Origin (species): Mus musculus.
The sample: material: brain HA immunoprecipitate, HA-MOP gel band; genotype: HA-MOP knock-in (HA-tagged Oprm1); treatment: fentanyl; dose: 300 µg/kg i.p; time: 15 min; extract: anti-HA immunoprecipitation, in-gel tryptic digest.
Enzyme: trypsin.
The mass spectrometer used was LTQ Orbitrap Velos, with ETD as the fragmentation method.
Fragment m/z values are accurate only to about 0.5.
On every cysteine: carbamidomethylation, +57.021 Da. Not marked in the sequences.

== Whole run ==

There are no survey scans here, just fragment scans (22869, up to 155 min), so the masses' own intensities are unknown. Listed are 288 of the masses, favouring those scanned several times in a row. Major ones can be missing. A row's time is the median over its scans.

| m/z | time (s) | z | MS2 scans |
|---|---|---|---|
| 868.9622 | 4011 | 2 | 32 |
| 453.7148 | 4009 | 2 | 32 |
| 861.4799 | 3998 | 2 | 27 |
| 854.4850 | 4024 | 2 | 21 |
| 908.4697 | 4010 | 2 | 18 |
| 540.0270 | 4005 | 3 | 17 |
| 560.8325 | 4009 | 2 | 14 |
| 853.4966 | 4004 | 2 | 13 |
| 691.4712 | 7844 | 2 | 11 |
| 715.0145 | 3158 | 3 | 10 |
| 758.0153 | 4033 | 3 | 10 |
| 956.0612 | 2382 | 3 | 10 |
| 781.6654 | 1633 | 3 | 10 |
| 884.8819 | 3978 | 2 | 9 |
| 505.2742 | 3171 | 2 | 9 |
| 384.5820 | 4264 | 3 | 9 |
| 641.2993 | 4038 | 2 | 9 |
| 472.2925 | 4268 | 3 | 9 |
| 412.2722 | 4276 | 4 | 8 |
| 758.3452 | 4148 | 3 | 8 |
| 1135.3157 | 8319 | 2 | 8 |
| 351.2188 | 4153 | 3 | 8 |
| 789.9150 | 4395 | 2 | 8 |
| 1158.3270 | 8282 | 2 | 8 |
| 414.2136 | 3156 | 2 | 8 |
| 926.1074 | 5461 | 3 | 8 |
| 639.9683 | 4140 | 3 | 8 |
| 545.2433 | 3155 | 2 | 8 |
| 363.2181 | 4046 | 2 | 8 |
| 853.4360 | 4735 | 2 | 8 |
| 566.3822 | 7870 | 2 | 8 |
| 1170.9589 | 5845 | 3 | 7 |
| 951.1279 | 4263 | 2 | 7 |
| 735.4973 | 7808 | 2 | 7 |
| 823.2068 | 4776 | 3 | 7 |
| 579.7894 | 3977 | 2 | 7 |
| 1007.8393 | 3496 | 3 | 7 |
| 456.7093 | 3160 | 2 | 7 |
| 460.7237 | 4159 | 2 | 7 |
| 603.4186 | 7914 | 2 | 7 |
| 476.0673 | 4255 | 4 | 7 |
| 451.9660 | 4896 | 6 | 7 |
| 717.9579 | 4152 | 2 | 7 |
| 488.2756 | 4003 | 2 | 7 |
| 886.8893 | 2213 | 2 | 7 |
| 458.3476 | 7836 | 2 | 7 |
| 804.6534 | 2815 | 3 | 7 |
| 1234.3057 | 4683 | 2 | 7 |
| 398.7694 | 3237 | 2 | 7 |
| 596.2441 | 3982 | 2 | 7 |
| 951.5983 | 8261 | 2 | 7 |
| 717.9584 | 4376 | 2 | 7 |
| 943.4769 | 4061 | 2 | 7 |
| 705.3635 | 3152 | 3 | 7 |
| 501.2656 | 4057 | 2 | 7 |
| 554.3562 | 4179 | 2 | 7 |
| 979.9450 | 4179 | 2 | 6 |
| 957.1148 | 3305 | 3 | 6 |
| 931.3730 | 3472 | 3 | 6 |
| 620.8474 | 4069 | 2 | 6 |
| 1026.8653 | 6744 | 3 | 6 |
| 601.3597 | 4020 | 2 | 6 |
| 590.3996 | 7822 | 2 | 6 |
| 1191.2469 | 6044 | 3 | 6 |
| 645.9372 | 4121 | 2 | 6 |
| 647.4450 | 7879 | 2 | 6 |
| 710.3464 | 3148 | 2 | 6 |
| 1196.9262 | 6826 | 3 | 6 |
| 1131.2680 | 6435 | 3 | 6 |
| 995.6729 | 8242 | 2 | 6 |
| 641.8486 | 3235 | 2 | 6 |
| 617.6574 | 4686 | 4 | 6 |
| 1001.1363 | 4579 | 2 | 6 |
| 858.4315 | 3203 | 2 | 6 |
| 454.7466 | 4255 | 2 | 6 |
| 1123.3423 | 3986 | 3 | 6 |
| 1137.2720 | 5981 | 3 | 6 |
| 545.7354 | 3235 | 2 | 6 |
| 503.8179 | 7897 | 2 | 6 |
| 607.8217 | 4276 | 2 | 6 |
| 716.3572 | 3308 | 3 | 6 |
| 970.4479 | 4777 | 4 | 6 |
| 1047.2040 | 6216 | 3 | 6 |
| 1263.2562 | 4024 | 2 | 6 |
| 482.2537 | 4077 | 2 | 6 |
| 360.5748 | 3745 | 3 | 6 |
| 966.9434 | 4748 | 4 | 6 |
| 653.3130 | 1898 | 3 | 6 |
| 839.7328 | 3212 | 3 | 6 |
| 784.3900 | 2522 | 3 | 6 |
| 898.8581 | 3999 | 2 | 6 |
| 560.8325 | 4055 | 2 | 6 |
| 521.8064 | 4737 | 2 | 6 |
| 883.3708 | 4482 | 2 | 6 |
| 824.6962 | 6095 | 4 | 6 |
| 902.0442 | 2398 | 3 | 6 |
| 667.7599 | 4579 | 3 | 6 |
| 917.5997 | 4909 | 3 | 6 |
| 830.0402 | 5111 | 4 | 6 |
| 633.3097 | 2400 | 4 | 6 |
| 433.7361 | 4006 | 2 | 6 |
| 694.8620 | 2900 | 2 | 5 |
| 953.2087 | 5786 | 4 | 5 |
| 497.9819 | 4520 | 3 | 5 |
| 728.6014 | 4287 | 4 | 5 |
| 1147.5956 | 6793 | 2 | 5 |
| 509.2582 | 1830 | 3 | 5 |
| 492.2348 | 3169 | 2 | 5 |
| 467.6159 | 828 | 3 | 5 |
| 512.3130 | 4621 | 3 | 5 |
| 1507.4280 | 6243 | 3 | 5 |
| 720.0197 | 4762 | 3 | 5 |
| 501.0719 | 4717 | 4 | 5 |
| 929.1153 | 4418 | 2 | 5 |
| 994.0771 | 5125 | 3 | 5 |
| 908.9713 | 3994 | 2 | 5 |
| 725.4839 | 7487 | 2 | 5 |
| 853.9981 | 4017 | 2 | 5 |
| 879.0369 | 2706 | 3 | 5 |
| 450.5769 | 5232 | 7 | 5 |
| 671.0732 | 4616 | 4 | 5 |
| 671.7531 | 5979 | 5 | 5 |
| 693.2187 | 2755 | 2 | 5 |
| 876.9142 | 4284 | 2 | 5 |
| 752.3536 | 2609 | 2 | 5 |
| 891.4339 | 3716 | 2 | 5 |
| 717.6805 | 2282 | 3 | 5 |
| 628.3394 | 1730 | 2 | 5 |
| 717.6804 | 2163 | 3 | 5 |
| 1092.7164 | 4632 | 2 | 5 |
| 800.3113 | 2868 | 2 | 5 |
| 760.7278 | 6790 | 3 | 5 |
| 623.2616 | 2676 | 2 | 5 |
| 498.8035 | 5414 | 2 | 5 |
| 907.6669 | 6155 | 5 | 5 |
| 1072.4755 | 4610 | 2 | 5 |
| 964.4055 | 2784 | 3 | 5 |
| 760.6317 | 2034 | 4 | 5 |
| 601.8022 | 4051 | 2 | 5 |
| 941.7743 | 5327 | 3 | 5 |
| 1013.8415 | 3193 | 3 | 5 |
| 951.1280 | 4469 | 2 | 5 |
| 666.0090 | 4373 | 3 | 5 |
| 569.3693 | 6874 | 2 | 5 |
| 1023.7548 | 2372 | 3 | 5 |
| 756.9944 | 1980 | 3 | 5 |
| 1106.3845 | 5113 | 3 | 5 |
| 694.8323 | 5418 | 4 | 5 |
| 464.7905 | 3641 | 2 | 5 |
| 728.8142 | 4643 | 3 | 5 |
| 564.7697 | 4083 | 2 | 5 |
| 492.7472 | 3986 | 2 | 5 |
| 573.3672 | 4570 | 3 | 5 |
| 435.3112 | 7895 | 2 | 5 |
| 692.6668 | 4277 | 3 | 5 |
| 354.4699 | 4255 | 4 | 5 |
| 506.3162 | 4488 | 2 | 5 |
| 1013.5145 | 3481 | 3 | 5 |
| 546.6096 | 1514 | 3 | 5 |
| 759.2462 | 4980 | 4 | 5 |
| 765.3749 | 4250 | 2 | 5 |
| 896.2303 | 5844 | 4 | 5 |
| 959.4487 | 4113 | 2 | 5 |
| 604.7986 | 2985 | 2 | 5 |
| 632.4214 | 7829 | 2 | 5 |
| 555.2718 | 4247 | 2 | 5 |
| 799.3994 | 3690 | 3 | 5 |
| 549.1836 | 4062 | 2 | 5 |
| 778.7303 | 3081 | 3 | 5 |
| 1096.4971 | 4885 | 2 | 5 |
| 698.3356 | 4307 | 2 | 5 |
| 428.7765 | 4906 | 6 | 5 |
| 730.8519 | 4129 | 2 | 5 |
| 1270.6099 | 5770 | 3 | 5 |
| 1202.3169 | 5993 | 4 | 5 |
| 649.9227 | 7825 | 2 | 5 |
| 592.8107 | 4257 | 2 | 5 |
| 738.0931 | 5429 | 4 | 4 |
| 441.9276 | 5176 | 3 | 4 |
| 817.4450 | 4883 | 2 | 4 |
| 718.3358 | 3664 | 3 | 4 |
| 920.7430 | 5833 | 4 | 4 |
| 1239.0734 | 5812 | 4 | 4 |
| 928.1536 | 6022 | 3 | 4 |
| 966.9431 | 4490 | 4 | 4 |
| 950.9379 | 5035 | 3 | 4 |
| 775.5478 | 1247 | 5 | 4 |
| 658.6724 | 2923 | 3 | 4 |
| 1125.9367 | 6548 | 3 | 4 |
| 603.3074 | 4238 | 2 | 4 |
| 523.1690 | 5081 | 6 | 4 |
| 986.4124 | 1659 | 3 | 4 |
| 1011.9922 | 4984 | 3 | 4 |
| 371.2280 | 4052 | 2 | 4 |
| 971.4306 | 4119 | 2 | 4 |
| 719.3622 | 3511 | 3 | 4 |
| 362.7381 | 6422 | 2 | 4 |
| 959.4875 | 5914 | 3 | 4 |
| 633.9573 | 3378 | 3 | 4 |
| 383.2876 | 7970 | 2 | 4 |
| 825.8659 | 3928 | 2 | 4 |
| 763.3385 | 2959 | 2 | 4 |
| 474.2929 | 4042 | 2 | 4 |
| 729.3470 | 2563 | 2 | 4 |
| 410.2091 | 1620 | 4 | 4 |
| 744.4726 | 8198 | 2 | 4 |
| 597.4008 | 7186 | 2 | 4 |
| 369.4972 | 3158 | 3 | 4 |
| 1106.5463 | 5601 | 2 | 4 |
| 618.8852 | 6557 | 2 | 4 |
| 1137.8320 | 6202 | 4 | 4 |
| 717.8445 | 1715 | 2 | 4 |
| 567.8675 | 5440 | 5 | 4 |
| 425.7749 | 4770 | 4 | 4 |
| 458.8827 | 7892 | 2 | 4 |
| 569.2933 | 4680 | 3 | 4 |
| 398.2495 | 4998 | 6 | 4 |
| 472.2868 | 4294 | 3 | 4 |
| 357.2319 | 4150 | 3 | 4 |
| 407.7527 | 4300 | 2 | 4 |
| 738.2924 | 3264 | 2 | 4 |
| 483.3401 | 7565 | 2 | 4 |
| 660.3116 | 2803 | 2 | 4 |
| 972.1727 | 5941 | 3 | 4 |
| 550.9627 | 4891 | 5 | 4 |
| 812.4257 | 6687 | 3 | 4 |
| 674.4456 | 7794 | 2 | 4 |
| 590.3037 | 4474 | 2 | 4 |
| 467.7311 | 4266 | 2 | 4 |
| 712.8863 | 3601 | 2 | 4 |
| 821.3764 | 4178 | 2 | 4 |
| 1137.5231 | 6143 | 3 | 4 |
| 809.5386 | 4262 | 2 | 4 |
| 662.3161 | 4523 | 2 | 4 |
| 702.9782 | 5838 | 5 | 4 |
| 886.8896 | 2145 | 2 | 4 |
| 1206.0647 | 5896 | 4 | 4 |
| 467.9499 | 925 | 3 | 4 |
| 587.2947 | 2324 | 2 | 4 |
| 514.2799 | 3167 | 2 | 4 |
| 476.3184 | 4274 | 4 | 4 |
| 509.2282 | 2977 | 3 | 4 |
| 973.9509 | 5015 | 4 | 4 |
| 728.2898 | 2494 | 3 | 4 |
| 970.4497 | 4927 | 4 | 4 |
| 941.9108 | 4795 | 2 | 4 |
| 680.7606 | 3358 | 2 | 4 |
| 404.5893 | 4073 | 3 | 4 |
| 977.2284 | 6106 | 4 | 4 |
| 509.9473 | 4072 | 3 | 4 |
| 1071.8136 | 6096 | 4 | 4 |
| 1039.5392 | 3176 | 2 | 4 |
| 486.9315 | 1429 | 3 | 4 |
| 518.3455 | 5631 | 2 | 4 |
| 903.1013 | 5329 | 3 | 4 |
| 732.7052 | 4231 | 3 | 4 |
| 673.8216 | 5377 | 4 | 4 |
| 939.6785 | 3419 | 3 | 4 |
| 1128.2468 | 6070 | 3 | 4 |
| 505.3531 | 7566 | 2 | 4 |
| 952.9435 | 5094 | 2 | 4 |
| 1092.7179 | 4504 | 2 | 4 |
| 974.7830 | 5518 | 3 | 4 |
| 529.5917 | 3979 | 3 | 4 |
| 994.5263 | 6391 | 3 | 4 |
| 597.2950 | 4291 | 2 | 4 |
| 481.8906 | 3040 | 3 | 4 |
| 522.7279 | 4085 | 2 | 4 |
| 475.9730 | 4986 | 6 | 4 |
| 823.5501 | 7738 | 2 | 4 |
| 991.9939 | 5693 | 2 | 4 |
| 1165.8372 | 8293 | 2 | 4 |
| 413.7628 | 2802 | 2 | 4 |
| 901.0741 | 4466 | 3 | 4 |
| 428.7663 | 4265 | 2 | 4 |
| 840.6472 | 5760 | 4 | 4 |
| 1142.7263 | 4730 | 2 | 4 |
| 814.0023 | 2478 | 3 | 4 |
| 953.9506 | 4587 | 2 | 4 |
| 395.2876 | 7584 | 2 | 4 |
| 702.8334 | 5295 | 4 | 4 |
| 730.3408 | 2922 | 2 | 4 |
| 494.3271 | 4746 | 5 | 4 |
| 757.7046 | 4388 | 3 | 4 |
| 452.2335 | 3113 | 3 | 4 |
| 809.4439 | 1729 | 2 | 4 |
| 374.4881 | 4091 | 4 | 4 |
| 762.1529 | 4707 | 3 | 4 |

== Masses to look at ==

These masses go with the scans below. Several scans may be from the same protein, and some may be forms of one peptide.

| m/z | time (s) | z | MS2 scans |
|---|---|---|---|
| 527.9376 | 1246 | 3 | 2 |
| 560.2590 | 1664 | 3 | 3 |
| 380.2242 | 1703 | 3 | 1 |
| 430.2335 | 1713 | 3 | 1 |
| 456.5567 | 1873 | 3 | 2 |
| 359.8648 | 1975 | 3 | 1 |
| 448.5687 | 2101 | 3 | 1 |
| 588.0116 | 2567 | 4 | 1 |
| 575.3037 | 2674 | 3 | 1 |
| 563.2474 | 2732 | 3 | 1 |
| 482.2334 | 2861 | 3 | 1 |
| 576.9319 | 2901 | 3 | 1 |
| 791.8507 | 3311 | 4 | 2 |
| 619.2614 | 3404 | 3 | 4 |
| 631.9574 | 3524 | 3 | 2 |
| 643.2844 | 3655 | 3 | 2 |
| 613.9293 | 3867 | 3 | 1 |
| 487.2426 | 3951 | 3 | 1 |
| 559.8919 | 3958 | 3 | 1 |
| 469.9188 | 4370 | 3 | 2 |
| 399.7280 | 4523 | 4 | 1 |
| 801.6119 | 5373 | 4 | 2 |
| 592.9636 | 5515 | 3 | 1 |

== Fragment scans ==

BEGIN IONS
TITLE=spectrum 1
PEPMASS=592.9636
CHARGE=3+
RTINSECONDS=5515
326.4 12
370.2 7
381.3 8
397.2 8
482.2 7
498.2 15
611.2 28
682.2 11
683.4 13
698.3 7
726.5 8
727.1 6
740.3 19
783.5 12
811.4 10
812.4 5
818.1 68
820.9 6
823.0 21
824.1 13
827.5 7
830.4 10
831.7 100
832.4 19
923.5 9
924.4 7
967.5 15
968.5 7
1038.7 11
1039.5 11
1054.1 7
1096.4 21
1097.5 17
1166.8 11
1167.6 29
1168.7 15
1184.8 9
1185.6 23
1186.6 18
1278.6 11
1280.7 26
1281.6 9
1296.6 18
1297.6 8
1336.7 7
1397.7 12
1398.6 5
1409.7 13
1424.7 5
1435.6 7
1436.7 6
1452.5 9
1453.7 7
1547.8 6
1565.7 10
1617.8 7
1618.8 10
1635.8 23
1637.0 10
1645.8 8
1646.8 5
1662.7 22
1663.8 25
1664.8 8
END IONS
Putative IDs:
1) TNHQLENLEAETAPLP	0.99
Protein: Mu-type opioid receptor (Oprm1, P42866)
Ion assignments:
z4	381.3
z5	482.2
z7	682.2
z8	811.4
z12	1280.7
z15++	830.4
c3	370.2
c4	498.2
c6	740.3
c8	967.5
c9	1096.4
c10	1167.6
c12	1397.7
c14	1565.7
c14++	783.5
z6 or c5	611.2
c11 or y12	1296.6

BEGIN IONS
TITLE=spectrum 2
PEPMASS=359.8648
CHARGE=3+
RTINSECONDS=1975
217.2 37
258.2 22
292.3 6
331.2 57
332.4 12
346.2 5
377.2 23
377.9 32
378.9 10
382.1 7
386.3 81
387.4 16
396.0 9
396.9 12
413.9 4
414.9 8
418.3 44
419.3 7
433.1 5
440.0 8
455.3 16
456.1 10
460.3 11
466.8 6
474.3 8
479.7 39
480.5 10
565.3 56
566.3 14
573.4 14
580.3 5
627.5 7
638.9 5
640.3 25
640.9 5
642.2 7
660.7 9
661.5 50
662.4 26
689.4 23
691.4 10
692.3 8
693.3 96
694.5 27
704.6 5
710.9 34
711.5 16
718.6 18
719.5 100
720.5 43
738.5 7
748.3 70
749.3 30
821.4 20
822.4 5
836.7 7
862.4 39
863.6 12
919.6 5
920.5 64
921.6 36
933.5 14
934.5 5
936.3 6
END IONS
Putative IDs:
1) KANSFQQVR	0.99
Protein: High affinity immunoglobulin gamma Fc receptor I (Fcgr1, P26151)
Ion assignments:
z2	258.2
z3	386.3
z5	661.5
z6	748.3
z7	862.4
z8	933.5
c2	217.2
c3	331.2
c4	418.3
c5	565.3
c6	693.3
c7	821.4
c8	920.5

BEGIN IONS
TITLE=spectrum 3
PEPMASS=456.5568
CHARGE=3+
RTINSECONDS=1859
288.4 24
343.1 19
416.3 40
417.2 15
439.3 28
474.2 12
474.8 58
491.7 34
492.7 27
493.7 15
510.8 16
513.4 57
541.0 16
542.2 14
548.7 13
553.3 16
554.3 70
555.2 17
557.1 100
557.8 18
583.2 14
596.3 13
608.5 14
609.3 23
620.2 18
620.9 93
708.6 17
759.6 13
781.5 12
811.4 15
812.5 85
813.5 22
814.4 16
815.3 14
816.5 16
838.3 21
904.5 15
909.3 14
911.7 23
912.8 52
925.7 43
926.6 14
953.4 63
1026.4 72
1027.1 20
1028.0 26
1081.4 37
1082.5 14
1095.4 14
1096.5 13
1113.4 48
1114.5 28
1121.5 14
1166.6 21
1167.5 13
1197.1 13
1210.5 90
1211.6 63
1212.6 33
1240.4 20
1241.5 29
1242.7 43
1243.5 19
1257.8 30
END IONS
Putative IDs:
1) (pyro)-QQSTLEEHKER	0.98
Protein: Zinc finger protein Eos (Ikzf4, Q8C208)
Ion assignments:
z3	416.3
z4	553.3
z6	811.4
z8++	513.4
z9++	557.1
z10++	620.9
c7	816.5
c8	953.4
c9	1081.4
c10	1210.5

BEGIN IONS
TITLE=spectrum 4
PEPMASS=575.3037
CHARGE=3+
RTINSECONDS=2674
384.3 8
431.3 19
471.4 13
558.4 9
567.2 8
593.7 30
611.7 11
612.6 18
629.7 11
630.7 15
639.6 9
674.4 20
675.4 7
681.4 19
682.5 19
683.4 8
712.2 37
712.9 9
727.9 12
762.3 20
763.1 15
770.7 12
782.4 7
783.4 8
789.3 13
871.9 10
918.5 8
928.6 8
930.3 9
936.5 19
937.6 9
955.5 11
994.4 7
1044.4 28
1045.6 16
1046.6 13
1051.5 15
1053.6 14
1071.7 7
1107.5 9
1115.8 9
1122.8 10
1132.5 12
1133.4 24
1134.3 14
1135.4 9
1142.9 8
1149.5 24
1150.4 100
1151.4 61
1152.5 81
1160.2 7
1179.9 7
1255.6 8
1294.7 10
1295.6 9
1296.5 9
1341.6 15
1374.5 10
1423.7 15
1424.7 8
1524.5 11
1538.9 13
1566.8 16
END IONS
Putative IDs:
1) SPTAGDKDGPTLPSKPR	0.99
Protein: Sodium/potassium/calcium exchanger 2 (Slc24a2, Q8BUN9)
Ion assignments:
z3	384.3
z4	471.4
z6	681.4
z7	782.4
z9	936.5
z10	1051.5
z11	1179.9
z12	1294.7
z14++	712.2
z15++	762.3
c5	431.3
c7	674.4
c8	789.3
c11	1044.4
c14	1341.6
c16	1566.8

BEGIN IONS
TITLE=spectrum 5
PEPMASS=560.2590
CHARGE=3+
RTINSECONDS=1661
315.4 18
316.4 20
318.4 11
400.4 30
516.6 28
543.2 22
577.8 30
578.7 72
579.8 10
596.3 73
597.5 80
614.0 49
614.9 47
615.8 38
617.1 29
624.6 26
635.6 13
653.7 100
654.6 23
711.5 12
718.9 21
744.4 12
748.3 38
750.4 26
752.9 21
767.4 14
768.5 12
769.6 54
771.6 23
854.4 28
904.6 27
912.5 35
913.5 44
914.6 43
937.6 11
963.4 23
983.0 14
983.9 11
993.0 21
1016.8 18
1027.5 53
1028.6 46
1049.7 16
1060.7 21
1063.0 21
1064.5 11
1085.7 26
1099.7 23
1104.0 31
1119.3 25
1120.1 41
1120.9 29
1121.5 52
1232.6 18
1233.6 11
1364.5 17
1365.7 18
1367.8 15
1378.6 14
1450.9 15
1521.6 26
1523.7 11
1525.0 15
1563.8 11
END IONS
Putative IDs:
1) VGDCM(ox)GDSGDKPLRR	0.99
Protein: Sodium-dependent phosphate transporter 1 (Slc20a1, Q61609)
Ion assignments:
z2	315.4
z5	653.7
z10++	543.2
z14	1563.8
c5	596.3
c9	912.5
c10	1027.5
c13	1365.7
c14	1521.6

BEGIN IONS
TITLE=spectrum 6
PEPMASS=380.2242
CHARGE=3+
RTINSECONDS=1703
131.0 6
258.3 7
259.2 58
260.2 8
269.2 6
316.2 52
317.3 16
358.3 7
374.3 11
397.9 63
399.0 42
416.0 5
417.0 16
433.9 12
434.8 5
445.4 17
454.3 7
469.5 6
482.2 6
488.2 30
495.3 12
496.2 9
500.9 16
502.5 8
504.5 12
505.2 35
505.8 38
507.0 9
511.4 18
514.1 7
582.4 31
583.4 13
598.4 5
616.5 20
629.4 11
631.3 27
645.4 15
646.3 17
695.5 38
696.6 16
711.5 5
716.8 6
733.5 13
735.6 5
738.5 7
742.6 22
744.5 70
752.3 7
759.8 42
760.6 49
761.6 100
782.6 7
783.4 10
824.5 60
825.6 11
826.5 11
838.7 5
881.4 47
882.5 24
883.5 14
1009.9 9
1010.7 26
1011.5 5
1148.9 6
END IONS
Putative IDs:
1) LQGEISHVKK	0.99
Protein: Keratin, type II cytoskeletal 2 epidermal (Krt2, Q3TTY5) (or a close relative), a common contaminant
Ion assignments:
z3	358.3
z4	495.3
z5	582.4
z6	695.5
z7	824.5
c3	316.2
c4	445.4
c6	645.4
z2 or c2	259.2
z9++ or c9++	505.2
c8 or z8	881.4

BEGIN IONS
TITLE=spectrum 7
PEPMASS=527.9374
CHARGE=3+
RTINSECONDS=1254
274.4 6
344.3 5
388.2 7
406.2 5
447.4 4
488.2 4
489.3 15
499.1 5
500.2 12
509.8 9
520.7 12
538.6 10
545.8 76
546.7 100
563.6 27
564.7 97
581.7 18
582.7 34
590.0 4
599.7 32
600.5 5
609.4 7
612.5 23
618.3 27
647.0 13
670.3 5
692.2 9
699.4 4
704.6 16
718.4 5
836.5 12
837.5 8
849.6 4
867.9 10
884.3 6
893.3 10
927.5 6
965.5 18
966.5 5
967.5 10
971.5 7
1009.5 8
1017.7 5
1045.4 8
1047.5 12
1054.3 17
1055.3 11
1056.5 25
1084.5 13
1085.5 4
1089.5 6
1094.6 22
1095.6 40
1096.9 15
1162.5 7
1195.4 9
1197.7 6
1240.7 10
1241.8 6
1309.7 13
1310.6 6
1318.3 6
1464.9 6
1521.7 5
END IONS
Putative IDs:
1) KQNTEEHSLRDPK	0.99
Protein: Zinc transporter ZIP12 (Slc39a12, Q5FWH7)
Ion assignments:
z5	612.5
z6	699.4
z7	836.5
z8	965.5
z9	1094.6
z11	1309.7
c3	388.2
c4	489.3
c5	618.3
c8	971.5
c9	1084.5
c10	1240.7

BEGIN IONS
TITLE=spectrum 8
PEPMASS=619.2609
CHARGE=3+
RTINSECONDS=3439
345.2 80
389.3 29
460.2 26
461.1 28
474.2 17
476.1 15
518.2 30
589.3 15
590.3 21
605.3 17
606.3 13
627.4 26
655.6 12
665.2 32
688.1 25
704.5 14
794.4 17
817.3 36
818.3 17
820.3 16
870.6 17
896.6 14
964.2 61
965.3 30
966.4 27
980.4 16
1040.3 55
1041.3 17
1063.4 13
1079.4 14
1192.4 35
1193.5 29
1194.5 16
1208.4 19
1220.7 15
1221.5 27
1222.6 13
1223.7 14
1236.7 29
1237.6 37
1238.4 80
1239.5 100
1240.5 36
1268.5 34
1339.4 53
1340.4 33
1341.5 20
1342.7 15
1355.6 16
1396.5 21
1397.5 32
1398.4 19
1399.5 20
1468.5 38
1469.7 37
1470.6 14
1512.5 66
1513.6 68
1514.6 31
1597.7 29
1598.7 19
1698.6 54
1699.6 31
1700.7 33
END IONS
Putative IDs:
1) KNEEM(ox)EVM(ox)EVEDEGR	0.99
Protein: Microfibrillar-associated protein 1A (Mfap1a, C0HKD8)
Ion assignments:
z3	345.2
z4	460.2
z5	589.3
z7	817.3
z8	964.2
z9	1063.4
z10	1192.4
z11	1339.4
z12	1468.5
z13	1597.7
c3	389.3
c4	518.2
c5	665.2
c6	794.4
c8	1040.3
c10	1268.5
c11	1397.5
c12	1512.5
c14	1698.6

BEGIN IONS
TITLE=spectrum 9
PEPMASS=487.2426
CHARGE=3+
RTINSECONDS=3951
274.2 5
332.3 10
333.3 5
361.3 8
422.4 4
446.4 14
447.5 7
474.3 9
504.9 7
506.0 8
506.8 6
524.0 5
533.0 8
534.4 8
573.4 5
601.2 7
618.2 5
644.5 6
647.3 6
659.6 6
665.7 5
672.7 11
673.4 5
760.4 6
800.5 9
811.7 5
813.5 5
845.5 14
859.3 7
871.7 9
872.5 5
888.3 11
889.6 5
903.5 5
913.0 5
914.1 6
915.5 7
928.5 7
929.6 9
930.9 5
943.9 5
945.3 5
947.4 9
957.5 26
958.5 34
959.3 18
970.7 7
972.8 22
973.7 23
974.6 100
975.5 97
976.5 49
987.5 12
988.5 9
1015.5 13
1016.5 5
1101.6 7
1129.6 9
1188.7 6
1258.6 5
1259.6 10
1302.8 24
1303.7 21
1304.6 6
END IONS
Putative IDs:
1) ANENSNIQVLSDR	0.90
Protein: Pre-mRNA 3'-end-processing factor FIP1 (Fip1l1, Q9D824)
Ion assignments:
z2	274.2
z3	361.3
z4	474.3
z8	928.5
z9	1015.5
z10	1129.6
z11	1258.6
c3	332.3
c4	446.4
c6	647.3
c7	760.4
c8	888.3
c9	987.5
c12	1302.8

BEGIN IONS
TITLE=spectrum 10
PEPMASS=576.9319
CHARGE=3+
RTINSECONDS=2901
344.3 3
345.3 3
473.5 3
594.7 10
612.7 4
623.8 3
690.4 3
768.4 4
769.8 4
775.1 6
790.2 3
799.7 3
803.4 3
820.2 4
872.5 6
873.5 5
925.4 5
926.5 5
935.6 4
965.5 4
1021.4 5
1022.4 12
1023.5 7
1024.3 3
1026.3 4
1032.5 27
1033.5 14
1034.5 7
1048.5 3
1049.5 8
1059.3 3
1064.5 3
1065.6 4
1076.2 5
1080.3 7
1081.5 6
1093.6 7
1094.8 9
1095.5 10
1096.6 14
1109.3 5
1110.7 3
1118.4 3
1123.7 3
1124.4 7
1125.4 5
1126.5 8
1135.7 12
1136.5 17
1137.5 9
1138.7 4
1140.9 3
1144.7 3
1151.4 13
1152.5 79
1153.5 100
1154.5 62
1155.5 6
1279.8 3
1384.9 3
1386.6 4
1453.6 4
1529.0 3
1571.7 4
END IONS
Putative IDs:
1) ATSSSSSSSGVGMSVGQGR	0.90
Protein: Lamin-B2 (Lmnb2, P21619)
Ion assignments:
z16	1453.6
c16	1386.6
c18	1571.7

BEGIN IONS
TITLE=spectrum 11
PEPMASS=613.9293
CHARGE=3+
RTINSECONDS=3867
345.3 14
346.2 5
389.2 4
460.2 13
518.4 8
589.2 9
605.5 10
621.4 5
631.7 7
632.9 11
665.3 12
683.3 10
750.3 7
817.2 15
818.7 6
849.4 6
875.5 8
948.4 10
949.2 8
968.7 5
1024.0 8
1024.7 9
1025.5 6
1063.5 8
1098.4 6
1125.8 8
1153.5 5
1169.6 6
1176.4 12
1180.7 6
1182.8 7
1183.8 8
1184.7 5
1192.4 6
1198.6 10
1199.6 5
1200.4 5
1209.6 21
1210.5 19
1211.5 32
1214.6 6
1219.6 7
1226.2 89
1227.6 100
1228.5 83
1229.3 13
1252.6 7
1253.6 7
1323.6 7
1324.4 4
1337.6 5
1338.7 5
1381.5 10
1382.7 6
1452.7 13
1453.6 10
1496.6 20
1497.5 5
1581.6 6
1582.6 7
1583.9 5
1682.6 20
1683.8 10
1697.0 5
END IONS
Against scan 8, this peptide measures about 15.99 Da lighter. Recurring here: scan 8's c3, c4, c5, z3, z4, z5 and z7. Moved by the same mass: that scan's c8 to 1024.7, c10 to 1252.6, c11 to 1381.5, c12 to 1496.6, c14 to 1682.6.
Putative IDs:
1) KNEEM(ox)EVMEVEDEGR	0.99
Protein: Microfibrillar-associated protein 1A (Mfap1a, C0HKD8)
Ion assignments:
z3	345.3
z4	460.2
z5	589.2
z7	817.2
z8	948.4
z10	1176.4
z11	1323.6
z12	1452.7
z13	1581.6
c3	389.2
c4	518.4
c5	665.3
c8	1024.7
c9	1153.5
c10	1252.6
c11	1381.5
c12	1496.6
c14	1682.6

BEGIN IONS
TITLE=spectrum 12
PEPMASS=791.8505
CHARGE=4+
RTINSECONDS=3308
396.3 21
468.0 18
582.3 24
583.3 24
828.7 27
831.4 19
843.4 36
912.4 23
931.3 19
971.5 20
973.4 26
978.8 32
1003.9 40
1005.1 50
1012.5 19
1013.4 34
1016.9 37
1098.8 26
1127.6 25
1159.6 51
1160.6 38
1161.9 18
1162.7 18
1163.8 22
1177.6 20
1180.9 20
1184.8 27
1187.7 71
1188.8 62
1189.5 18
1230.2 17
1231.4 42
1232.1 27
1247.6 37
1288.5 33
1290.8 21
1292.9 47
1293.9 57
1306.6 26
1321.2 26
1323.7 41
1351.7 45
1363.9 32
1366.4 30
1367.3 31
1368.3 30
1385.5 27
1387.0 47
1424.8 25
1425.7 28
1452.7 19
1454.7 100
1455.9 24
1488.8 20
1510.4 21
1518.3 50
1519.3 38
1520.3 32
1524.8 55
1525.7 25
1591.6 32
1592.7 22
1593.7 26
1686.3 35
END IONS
Putative IDs:
1) TNSDSALHQSTM(ox)TPSQAESFTGGSQDAHQK	0.99
Protein: CREB-regulated transcription coactivator 1 (Crtc1, Q68ED7)
Ion assignments:
z3	396.3
z5	582.3
z10	1012.5
z16++	831.4
z22++	1161.9
z26++	1366.4
z28+++	978.8
c8	843.4
c9	971.5
c12	1306.6
c15	1591.6
c25++	1292.9
c27++	1385.5
c29++	1518.3
z19++ or c19++	1003.9
z11 or c11	1159.6

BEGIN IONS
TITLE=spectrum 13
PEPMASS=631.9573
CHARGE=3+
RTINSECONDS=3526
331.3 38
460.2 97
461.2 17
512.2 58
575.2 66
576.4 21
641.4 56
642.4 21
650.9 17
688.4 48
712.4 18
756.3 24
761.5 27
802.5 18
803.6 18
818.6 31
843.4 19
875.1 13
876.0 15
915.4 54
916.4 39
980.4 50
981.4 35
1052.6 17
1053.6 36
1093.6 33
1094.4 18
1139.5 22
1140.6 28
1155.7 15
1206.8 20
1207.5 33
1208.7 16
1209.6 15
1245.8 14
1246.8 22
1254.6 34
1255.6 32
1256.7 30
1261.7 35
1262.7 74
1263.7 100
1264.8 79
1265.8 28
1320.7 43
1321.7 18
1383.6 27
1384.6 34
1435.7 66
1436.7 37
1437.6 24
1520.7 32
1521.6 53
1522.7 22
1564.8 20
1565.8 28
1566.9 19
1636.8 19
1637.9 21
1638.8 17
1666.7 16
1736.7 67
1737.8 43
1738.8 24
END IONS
Putative IDs:
1) ELDHEDSHLNLDETAR	0.99
Protein: Bromodomain-containing protein 9 (Brd9, Q3UQU0)
Ion assignments:
z3	331.3
z4	460.2
z5	575.2
z6	688.4
z7	802.5
z8	915.4
z9	1052.6
z10	1139.5
z11	1254.6
z12	1383.6
z13	1520.7
z14++	818.6
z15++	875.1
c4	512.2
c5	641.4
c6	756.3
c7	843.4
c8	980.4
c9	1093.6
c10	1207.5
c11	1320.7
c12	1435.7
c13	1564.8
c15	1736.7

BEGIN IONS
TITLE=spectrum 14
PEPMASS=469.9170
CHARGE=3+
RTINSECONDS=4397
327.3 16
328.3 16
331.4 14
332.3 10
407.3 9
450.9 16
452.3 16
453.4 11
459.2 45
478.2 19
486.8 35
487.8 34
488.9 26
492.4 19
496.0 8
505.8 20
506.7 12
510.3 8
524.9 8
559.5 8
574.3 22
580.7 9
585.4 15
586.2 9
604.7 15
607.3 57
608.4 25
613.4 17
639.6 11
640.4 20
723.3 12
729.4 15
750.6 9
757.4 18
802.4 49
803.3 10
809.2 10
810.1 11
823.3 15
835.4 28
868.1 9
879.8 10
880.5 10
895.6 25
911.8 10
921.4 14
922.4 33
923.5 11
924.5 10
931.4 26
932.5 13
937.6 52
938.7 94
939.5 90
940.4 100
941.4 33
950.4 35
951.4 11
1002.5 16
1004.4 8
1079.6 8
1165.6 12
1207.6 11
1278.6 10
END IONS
Putative IDs:
1) LAEKDLDEAYLK	0.99
Protein: Protein shisa-7 (Shisa7, Q8C3Q5)
Ion assignments:
z3	407.3
z4	478.2
z5	607.3
z7	835.4
z8	950.4
z10	1207.6
c4	459.2
c5	574.3
c7	802.4
c8	931.4
c9	1002.5
c10	1165.6
c11 or z11	1278.6

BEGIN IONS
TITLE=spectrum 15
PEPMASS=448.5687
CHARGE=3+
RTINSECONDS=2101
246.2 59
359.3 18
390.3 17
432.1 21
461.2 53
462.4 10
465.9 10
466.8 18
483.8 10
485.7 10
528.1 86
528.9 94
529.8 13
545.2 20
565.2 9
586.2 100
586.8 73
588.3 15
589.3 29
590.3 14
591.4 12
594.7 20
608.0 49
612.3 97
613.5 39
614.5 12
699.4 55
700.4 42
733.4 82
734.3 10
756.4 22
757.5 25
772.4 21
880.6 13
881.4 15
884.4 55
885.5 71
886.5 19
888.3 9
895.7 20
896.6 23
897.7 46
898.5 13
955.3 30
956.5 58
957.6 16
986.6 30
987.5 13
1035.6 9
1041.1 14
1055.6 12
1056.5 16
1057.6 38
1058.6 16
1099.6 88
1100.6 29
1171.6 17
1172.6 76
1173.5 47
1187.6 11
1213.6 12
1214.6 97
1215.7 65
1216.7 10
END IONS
Putative IDs:
1) GVDTAQGSRPLDK	0.99
Protein: Embryonal Fyn-associated substrate (Efs, Q64355)
Ion assignments:
z2	246.2
z3	359.3
z5	612.3
z6	699.4
z7	756.4
z8	884.4
z10	1056.5
z10++	528.9
z11	1171.6
z11++	586.2
c4	390.3
c5	461.2
c6	589.3
c8	733.4
c10	986.6
c11	1099.6
c12	1214.6
c12++	608.0

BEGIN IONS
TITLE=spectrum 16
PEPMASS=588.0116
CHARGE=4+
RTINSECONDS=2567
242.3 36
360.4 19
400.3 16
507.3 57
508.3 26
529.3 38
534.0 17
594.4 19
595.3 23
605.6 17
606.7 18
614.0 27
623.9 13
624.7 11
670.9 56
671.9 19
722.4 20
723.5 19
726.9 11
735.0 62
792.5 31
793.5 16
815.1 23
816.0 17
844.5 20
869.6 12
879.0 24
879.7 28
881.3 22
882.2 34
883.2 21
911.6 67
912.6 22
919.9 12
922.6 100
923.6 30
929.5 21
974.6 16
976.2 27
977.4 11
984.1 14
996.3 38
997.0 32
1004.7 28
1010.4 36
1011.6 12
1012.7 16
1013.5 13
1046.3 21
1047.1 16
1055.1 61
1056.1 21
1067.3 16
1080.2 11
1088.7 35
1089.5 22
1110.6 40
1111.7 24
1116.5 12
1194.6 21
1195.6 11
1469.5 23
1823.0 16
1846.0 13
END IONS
Putative IDs:
1) SHTGERPFHCNQCGASFTQK	0.99
Protein: Zinc finger protein Eos (Ikzf4, Q8C208) (or a close relative)
Ion assignments:
z3	360.4
z4	507.3
z5	594.4
z7	722.4
z8	882.2
z9	1010.4
z15++	911.6
z16++	976.2
z17++	1004.7
z18++	1055.1
c2	242.3
c4	400.3
c5	529.3
c8	929.5
c9++	534.0
c10++	614.0
c11++	670.9
c12++	735.0
c13++	815.1
c15++	879.0
c16++	922.6
c17++	996.3
c19++	1110.6

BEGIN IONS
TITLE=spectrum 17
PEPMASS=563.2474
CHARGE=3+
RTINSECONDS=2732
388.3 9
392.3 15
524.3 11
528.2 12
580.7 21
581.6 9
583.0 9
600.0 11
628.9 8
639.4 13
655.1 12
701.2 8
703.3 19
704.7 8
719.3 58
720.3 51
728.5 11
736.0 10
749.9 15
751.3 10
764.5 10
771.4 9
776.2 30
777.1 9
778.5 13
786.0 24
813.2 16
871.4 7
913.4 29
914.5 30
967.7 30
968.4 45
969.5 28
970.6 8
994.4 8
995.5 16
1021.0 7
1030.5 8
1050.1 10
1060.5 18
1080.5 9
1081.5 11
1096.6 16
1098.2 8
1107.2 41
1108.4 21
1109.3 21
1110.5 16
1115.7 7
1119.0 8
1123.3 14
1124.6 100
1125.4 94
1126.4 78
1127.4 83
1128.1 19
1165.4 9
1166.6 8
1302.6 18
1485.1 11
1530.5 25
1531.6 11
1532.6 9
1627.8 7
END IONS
Putative IDs:
1) TDFM(ox)TFHHDHEVR	0.90
Protein: SUN domain-containing protein 1 (Sun1, Q9D666)
Ion assignments:
z4	524.3
z5	639.4
z8	1060.5
z11++	728.5
z12++	786.0
c4	528.2
c9	1165.4
c10	1302.6
c12	1530.5
z10++ or y5	655.1
c6 or z6	776.2
c7 or z7	913.4

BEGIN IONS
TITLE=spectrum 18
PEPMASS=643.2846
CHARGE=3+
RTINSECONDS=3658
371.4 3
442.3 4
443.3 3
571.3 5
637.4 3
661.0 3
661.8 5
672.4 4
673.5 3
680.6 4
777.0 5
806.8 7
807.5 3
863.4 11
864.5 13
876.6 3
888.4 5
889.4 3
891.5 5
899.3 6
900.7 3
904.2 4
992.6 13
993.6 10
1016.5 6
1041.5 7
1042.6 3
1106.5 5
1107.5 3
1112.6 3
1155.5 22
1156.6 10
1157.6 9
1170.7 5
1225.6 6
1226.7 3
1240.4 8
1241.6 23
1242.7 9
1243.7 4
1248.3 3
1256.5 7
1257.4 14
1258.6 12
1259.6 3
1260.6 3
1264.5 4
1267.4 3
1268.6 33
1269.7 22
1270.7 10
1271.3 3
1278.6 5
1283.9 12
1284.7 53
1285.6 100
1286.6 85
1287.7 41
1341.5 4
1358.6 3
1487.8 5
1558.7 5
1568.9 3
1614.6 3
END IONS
Putative IDs:
1) EAGSEPVPEQESTEAAPAE	0.90
Protein: Pre-mRNA 3'-end-processing factor FIP1 (Fip1l1, Q9D824)
Ion assignments:
z5	442.3
z6	571.3
z7	672.4
z9	888.4
z10	1016.5
z13	1341.5
c10	1041.5
c11	1170.7
c12	1257.4
c13	1358.6
c14	1487.8
c15	1558.7

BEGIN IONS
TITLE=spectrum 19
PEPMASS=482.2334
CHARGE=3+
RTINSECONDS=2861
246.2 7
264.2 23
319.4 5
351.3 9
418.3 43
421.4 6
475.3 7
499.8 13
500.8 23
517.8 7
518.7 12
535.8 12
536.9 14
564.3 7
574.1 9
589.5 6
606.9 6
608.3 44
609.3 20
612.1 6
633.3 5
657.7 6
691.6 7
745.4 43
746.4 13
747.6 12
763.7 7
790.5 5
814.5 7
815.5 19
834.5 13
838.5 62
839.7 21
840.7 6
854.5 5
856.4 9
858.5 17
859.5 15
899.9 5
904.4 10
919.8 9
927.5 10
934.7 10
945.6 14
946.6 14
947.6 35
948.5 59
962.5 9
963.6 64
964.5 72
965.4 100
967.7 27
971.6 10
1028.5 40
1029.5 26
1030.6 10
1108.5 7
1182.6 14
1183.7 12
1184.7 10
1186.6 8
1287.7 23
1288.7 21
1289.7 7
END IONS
Putative IDs:
1) VM(ox)SQEHLLGDGSR	0.99
Protein: Protein shisa-7 (Shisa7, Q8C3Q5)
Ion assignments:
z2	246.2
z4	418.3
z5	475.3
z8	838.5
z9	967.7
z11	1182.6
c2	264.2
c3	351.3
c5	608.3
c6	745.4
c7	858.5
c8	971.6
c9	1028.5
c12	1287.7

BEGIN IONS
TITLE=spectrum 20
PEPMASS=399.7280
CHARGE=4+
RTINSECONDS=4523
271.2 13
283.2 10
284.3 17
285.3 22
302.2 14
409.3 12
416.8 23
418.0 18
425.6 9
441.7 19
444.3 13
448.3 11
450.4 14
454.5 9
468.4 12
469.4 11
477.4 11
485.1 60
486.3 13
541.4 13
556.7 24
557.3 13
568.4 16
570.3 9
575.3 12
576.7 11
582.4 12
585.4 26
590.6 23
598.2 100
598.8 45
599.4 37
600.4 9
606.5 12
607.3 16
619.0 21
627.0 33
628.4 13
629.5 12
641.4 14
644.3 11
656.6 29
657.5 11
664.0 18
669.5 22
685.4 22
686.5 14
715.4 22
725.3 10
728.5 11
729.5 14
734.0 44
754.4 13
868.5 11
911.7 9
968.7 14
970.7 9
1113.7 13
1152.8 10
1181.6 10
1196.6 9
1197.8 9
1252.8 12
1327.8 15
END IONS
Putative IDs:
1) RPLTLFHAVPSTEK	0.99
Protein: Rho GTPase-activating protein 26 (Arhgap26, Q6ZQ82)
Ion assignments:
z6	644.3
z7	715.4
z10++	556.7
z11++	607.3
z12++	664.0
c2	271.2
c4	485.1
c5	598.2
c7++	441.7
c8++	477.4
c10++	575.3
c11++	619.0
c12++	669.5
c13++	734.0

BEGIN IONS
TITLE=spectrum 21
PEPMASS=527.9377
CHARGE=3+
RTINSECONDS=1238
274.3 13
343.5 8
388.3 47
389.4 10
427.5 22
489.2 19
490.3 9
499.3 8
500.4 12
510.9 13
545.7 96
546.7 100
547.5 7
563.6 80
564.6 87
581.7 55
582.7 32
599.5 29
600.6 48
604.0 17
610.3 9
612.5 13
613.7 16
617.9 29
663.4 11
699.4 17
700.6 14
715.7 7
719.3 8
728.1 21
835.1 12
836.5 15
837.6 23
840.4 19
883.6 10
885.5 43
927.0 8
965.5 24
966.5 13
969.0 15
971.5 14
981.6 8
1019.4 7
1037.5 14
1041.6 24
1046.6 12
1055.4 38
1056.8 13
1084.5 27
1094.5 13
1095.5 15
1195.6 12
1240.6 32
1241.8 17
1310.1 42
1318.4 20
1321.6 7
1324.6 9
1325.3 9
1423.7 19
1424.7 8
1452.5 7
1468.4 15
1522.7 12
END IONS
The same precursor as scan 7 and at about the same time. Shared peaks include that scan's c8, c9, c10, z5, z6, z7, z8 and z9.
Putative IDs:
1) KQNTEEHSLRDPK	0.99
Protein: Zinc transporter ZIP12 (Slc39a12, Q5FWH7)
Ion assignments:
z4	499.3
z5	612.5
z6	699.4
z7	836.5
z8	965.5
z9	1094.5
z10	1195.6
z12++	719.3
c2	274.3
c3	388.3
c4	489.2
c8	971.5
c9	1084.5
c10	1240.6

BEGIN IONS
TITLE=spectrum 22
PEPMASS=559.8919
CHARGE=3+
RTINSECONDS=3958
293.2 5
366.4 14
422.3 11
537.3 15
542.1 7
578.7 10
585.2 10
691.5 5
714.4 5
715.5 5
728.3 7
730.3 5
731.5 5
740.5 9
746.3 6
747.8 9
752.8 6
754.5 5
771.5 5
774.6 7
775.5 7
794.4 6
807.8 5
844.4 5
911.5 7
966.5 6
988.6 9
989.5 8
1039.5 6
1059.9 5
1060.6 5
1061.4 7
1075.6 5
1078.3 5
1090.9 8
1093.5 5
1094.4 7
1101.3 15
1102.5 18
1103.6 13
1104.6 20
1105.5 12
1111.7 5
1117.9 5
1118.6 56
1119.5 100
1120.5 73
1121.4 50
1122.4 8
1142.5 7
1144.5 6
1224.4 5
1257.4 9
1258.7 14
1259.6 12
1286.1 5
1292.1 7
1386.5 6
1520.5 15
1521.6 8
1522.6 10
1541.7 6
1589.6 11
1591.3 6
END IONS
Putative IDs:
1) M(ox)QEDWIEEECHR	0.90
Protein: Syntaphilin (Snph, Q80U23)
Ion assignments:
z4	585.2
z8	1142.5
z9	1257.4
z10	1386.5
c2	293.2
c4	537.3
c8	1094.4
c11	1520.5
z6++ or c3	422.3

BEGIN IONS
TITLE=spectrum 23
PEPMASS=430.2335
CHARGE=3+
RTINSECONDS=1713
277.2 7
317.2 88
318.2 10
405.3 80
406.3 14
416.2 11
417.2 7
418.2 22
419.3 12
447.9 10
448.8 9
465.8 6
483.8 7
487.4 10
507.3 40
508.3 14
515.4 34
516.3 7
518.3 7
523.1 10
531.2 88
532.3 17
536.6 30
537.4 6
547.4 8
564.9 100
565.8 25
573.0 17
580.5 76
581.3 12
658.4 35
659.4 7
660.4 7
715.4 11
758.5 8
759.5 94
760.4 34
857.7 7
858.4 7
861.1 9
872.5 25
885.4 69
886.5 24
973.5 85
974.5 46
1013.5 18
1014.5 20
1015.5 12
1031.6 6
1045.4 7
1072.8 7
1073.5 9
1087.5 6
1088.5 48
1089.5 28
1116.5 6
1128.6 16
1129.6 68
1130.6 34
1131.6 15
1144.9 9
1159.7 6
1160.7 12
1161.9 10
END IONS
Putative IDs:
1) GSDKRPTLTDAK	0.99
Protein: Diacylglycerol kinase beta (Dgkb, Q6NS52)
Ion assignments:
z3	317.2
z4	418.2
z5	531.2
z8	885.4
z9	1013.5
z9++	507.3
z10	1128.6
z10++	564.9
c3	277.2
c4	405.3
c6	658.4
c7	759.5
c8	872.5
c9	973.5
c9++	487.4
c10	1088.5
c11	1159.7
c11++	580.5

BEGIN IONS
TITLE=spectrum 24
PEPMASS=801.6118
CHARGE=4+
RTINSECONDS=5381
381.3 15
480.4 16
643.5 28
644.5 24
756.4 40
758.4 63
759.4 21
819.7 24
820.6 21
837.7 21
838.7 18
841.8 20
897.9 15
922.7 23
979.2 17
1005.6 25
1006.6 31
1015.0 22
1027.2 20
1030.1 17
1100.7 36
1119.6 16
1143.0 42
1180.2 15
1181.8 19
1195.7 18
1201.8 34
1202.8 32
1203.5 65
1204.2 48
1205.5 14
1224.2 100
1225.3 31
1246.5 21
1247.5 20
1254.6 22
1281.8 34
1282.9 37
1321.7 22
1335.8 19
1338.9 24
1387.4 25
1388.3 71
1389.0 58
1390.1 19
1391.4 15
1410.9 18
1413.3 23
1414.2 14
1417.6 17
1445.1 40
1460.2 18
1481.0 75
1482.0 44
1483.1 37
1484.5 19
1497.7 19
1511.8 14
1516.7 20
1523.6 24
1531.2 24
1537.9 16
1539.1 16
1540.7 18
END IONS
Putative IDs:
1) EVANDPAGPHNEYEGIPM(ox)AEEYDYVHLK	0.99
Protein: Embryonal Fyn-associated substrate (Efs, Q64355)
Ion assignments:
z3	381.3
z4	480.4
z6	758.4
z16++	979.2
z18++	1100.7
z21++	1246.5
z25++	1445.1
c10	1005.6
c11	1119.6
c14	1540.7
c21++	1143.0
c22++	1224.2
z5 or c6	643.5
z22++ or c23++	1281.8
c27++ or y27++	1537.9

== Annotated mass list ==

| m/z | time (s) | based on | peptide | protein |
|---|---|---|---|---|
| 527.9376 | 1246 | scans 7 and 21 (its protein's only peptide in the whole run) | KQNTEEHSLRDPK | Slc39a12 (rests on one peptide) |
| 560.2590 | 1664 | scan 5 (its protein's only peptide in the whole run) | VGDCM(ox)GDSGDKPLRR | Slc20a1 (rests on one peptide) |
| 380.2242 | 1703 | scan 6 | LQGEISHVKK | Krt2 (or a close relative), a contaminant |
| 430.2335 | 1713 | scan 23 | GSDKRPTLTDAK | Dgkb |
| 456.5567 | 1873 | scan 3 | (pyro)-QQSTLEEHKER | Ikzf4 |
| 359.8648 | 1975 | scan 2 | KANSFQQVR | Fcgr1 |
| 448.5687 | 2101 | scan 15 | GVDTAQGSRPLDK | Efs |
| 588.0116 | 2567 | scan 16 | SHTGERPFHCNQCGASFTQK | Ikzf4 (or a close relative) |
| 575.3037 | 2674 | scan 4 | SPTAGDKDGPTLPSKPR | Slc24a2 |
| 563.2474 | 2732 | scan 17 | TDFM(ox)TFHHDHEVR | Sun1 |
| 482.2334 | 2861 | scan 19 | VM(ox)SQEHLLGDGSR | Shisa7 |
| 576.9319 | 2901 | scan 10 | ATSSSSSSSGVGMSVGQGR | Lmnb2 |
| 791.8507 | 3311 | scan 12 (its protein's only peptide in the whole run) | TNSDSALHQSTM(ox)TPSQAESFTGGSQDAHQK | Crtc1 (rests on one peptide) |
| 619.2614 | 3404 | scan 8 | KNEEM(ox)EVM(ox)EVEDEGR | Mfap1a |
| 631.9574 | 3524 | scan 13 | ELDHEDSHLNLDETAR | Brd9 |
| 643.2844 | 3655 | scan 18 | EAGSEPVPEQESTEAAPAE | Fip1l1 |
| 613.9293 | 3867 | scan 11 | KNEEM(ox)EVMEVEDEGR | Mfap1a |
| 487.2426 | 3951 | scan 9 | ANENSNIQVLSDR | Fip1l1 |
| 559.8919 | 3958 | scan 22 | M(ox)QEDWIEEECHR | Snph |
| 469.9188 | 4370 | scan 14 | LAEKDLDEAYLK | Shisa7 |
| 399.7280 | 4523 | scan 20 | RPLTLFHAVPSTEK | Arhgap26 |
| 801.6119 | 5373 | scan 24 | EVANDPAGPHNEYEGIPM(ox)AEEYDYVHLK | Efs |
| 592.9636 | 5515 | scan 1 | TNHQLENLEAETAPLP | Oprm1 |

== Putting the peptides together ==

- Scans 3 and 16: 2 peptides of Zinc finger protein Eos (Ikzf4, Q8C208). These scans cover residues 180-199 and 259-269 of its 586 residues. 1 of the peptides could also come from a close relative.
- Scans 9 and 18: 2 peptides of Pre-mRNA 3'-end-processing factor FIP1 (Fip1l1, Q9D824). These scans cover residues 308-320 and 563-581 of its 581 residues.
- Scans 14 and 19: 2 peptides of Protein shisa-7 (Shisa7, Q8C3Q5). These scans cover residues 345-356 and 403-415 of its 558 residues.
- Scans 15 and 24: 2 peptides of Embryonal Fyn-associated substrate (Efs, Q64355). These scans cover residues 359-399 of its 560 residues.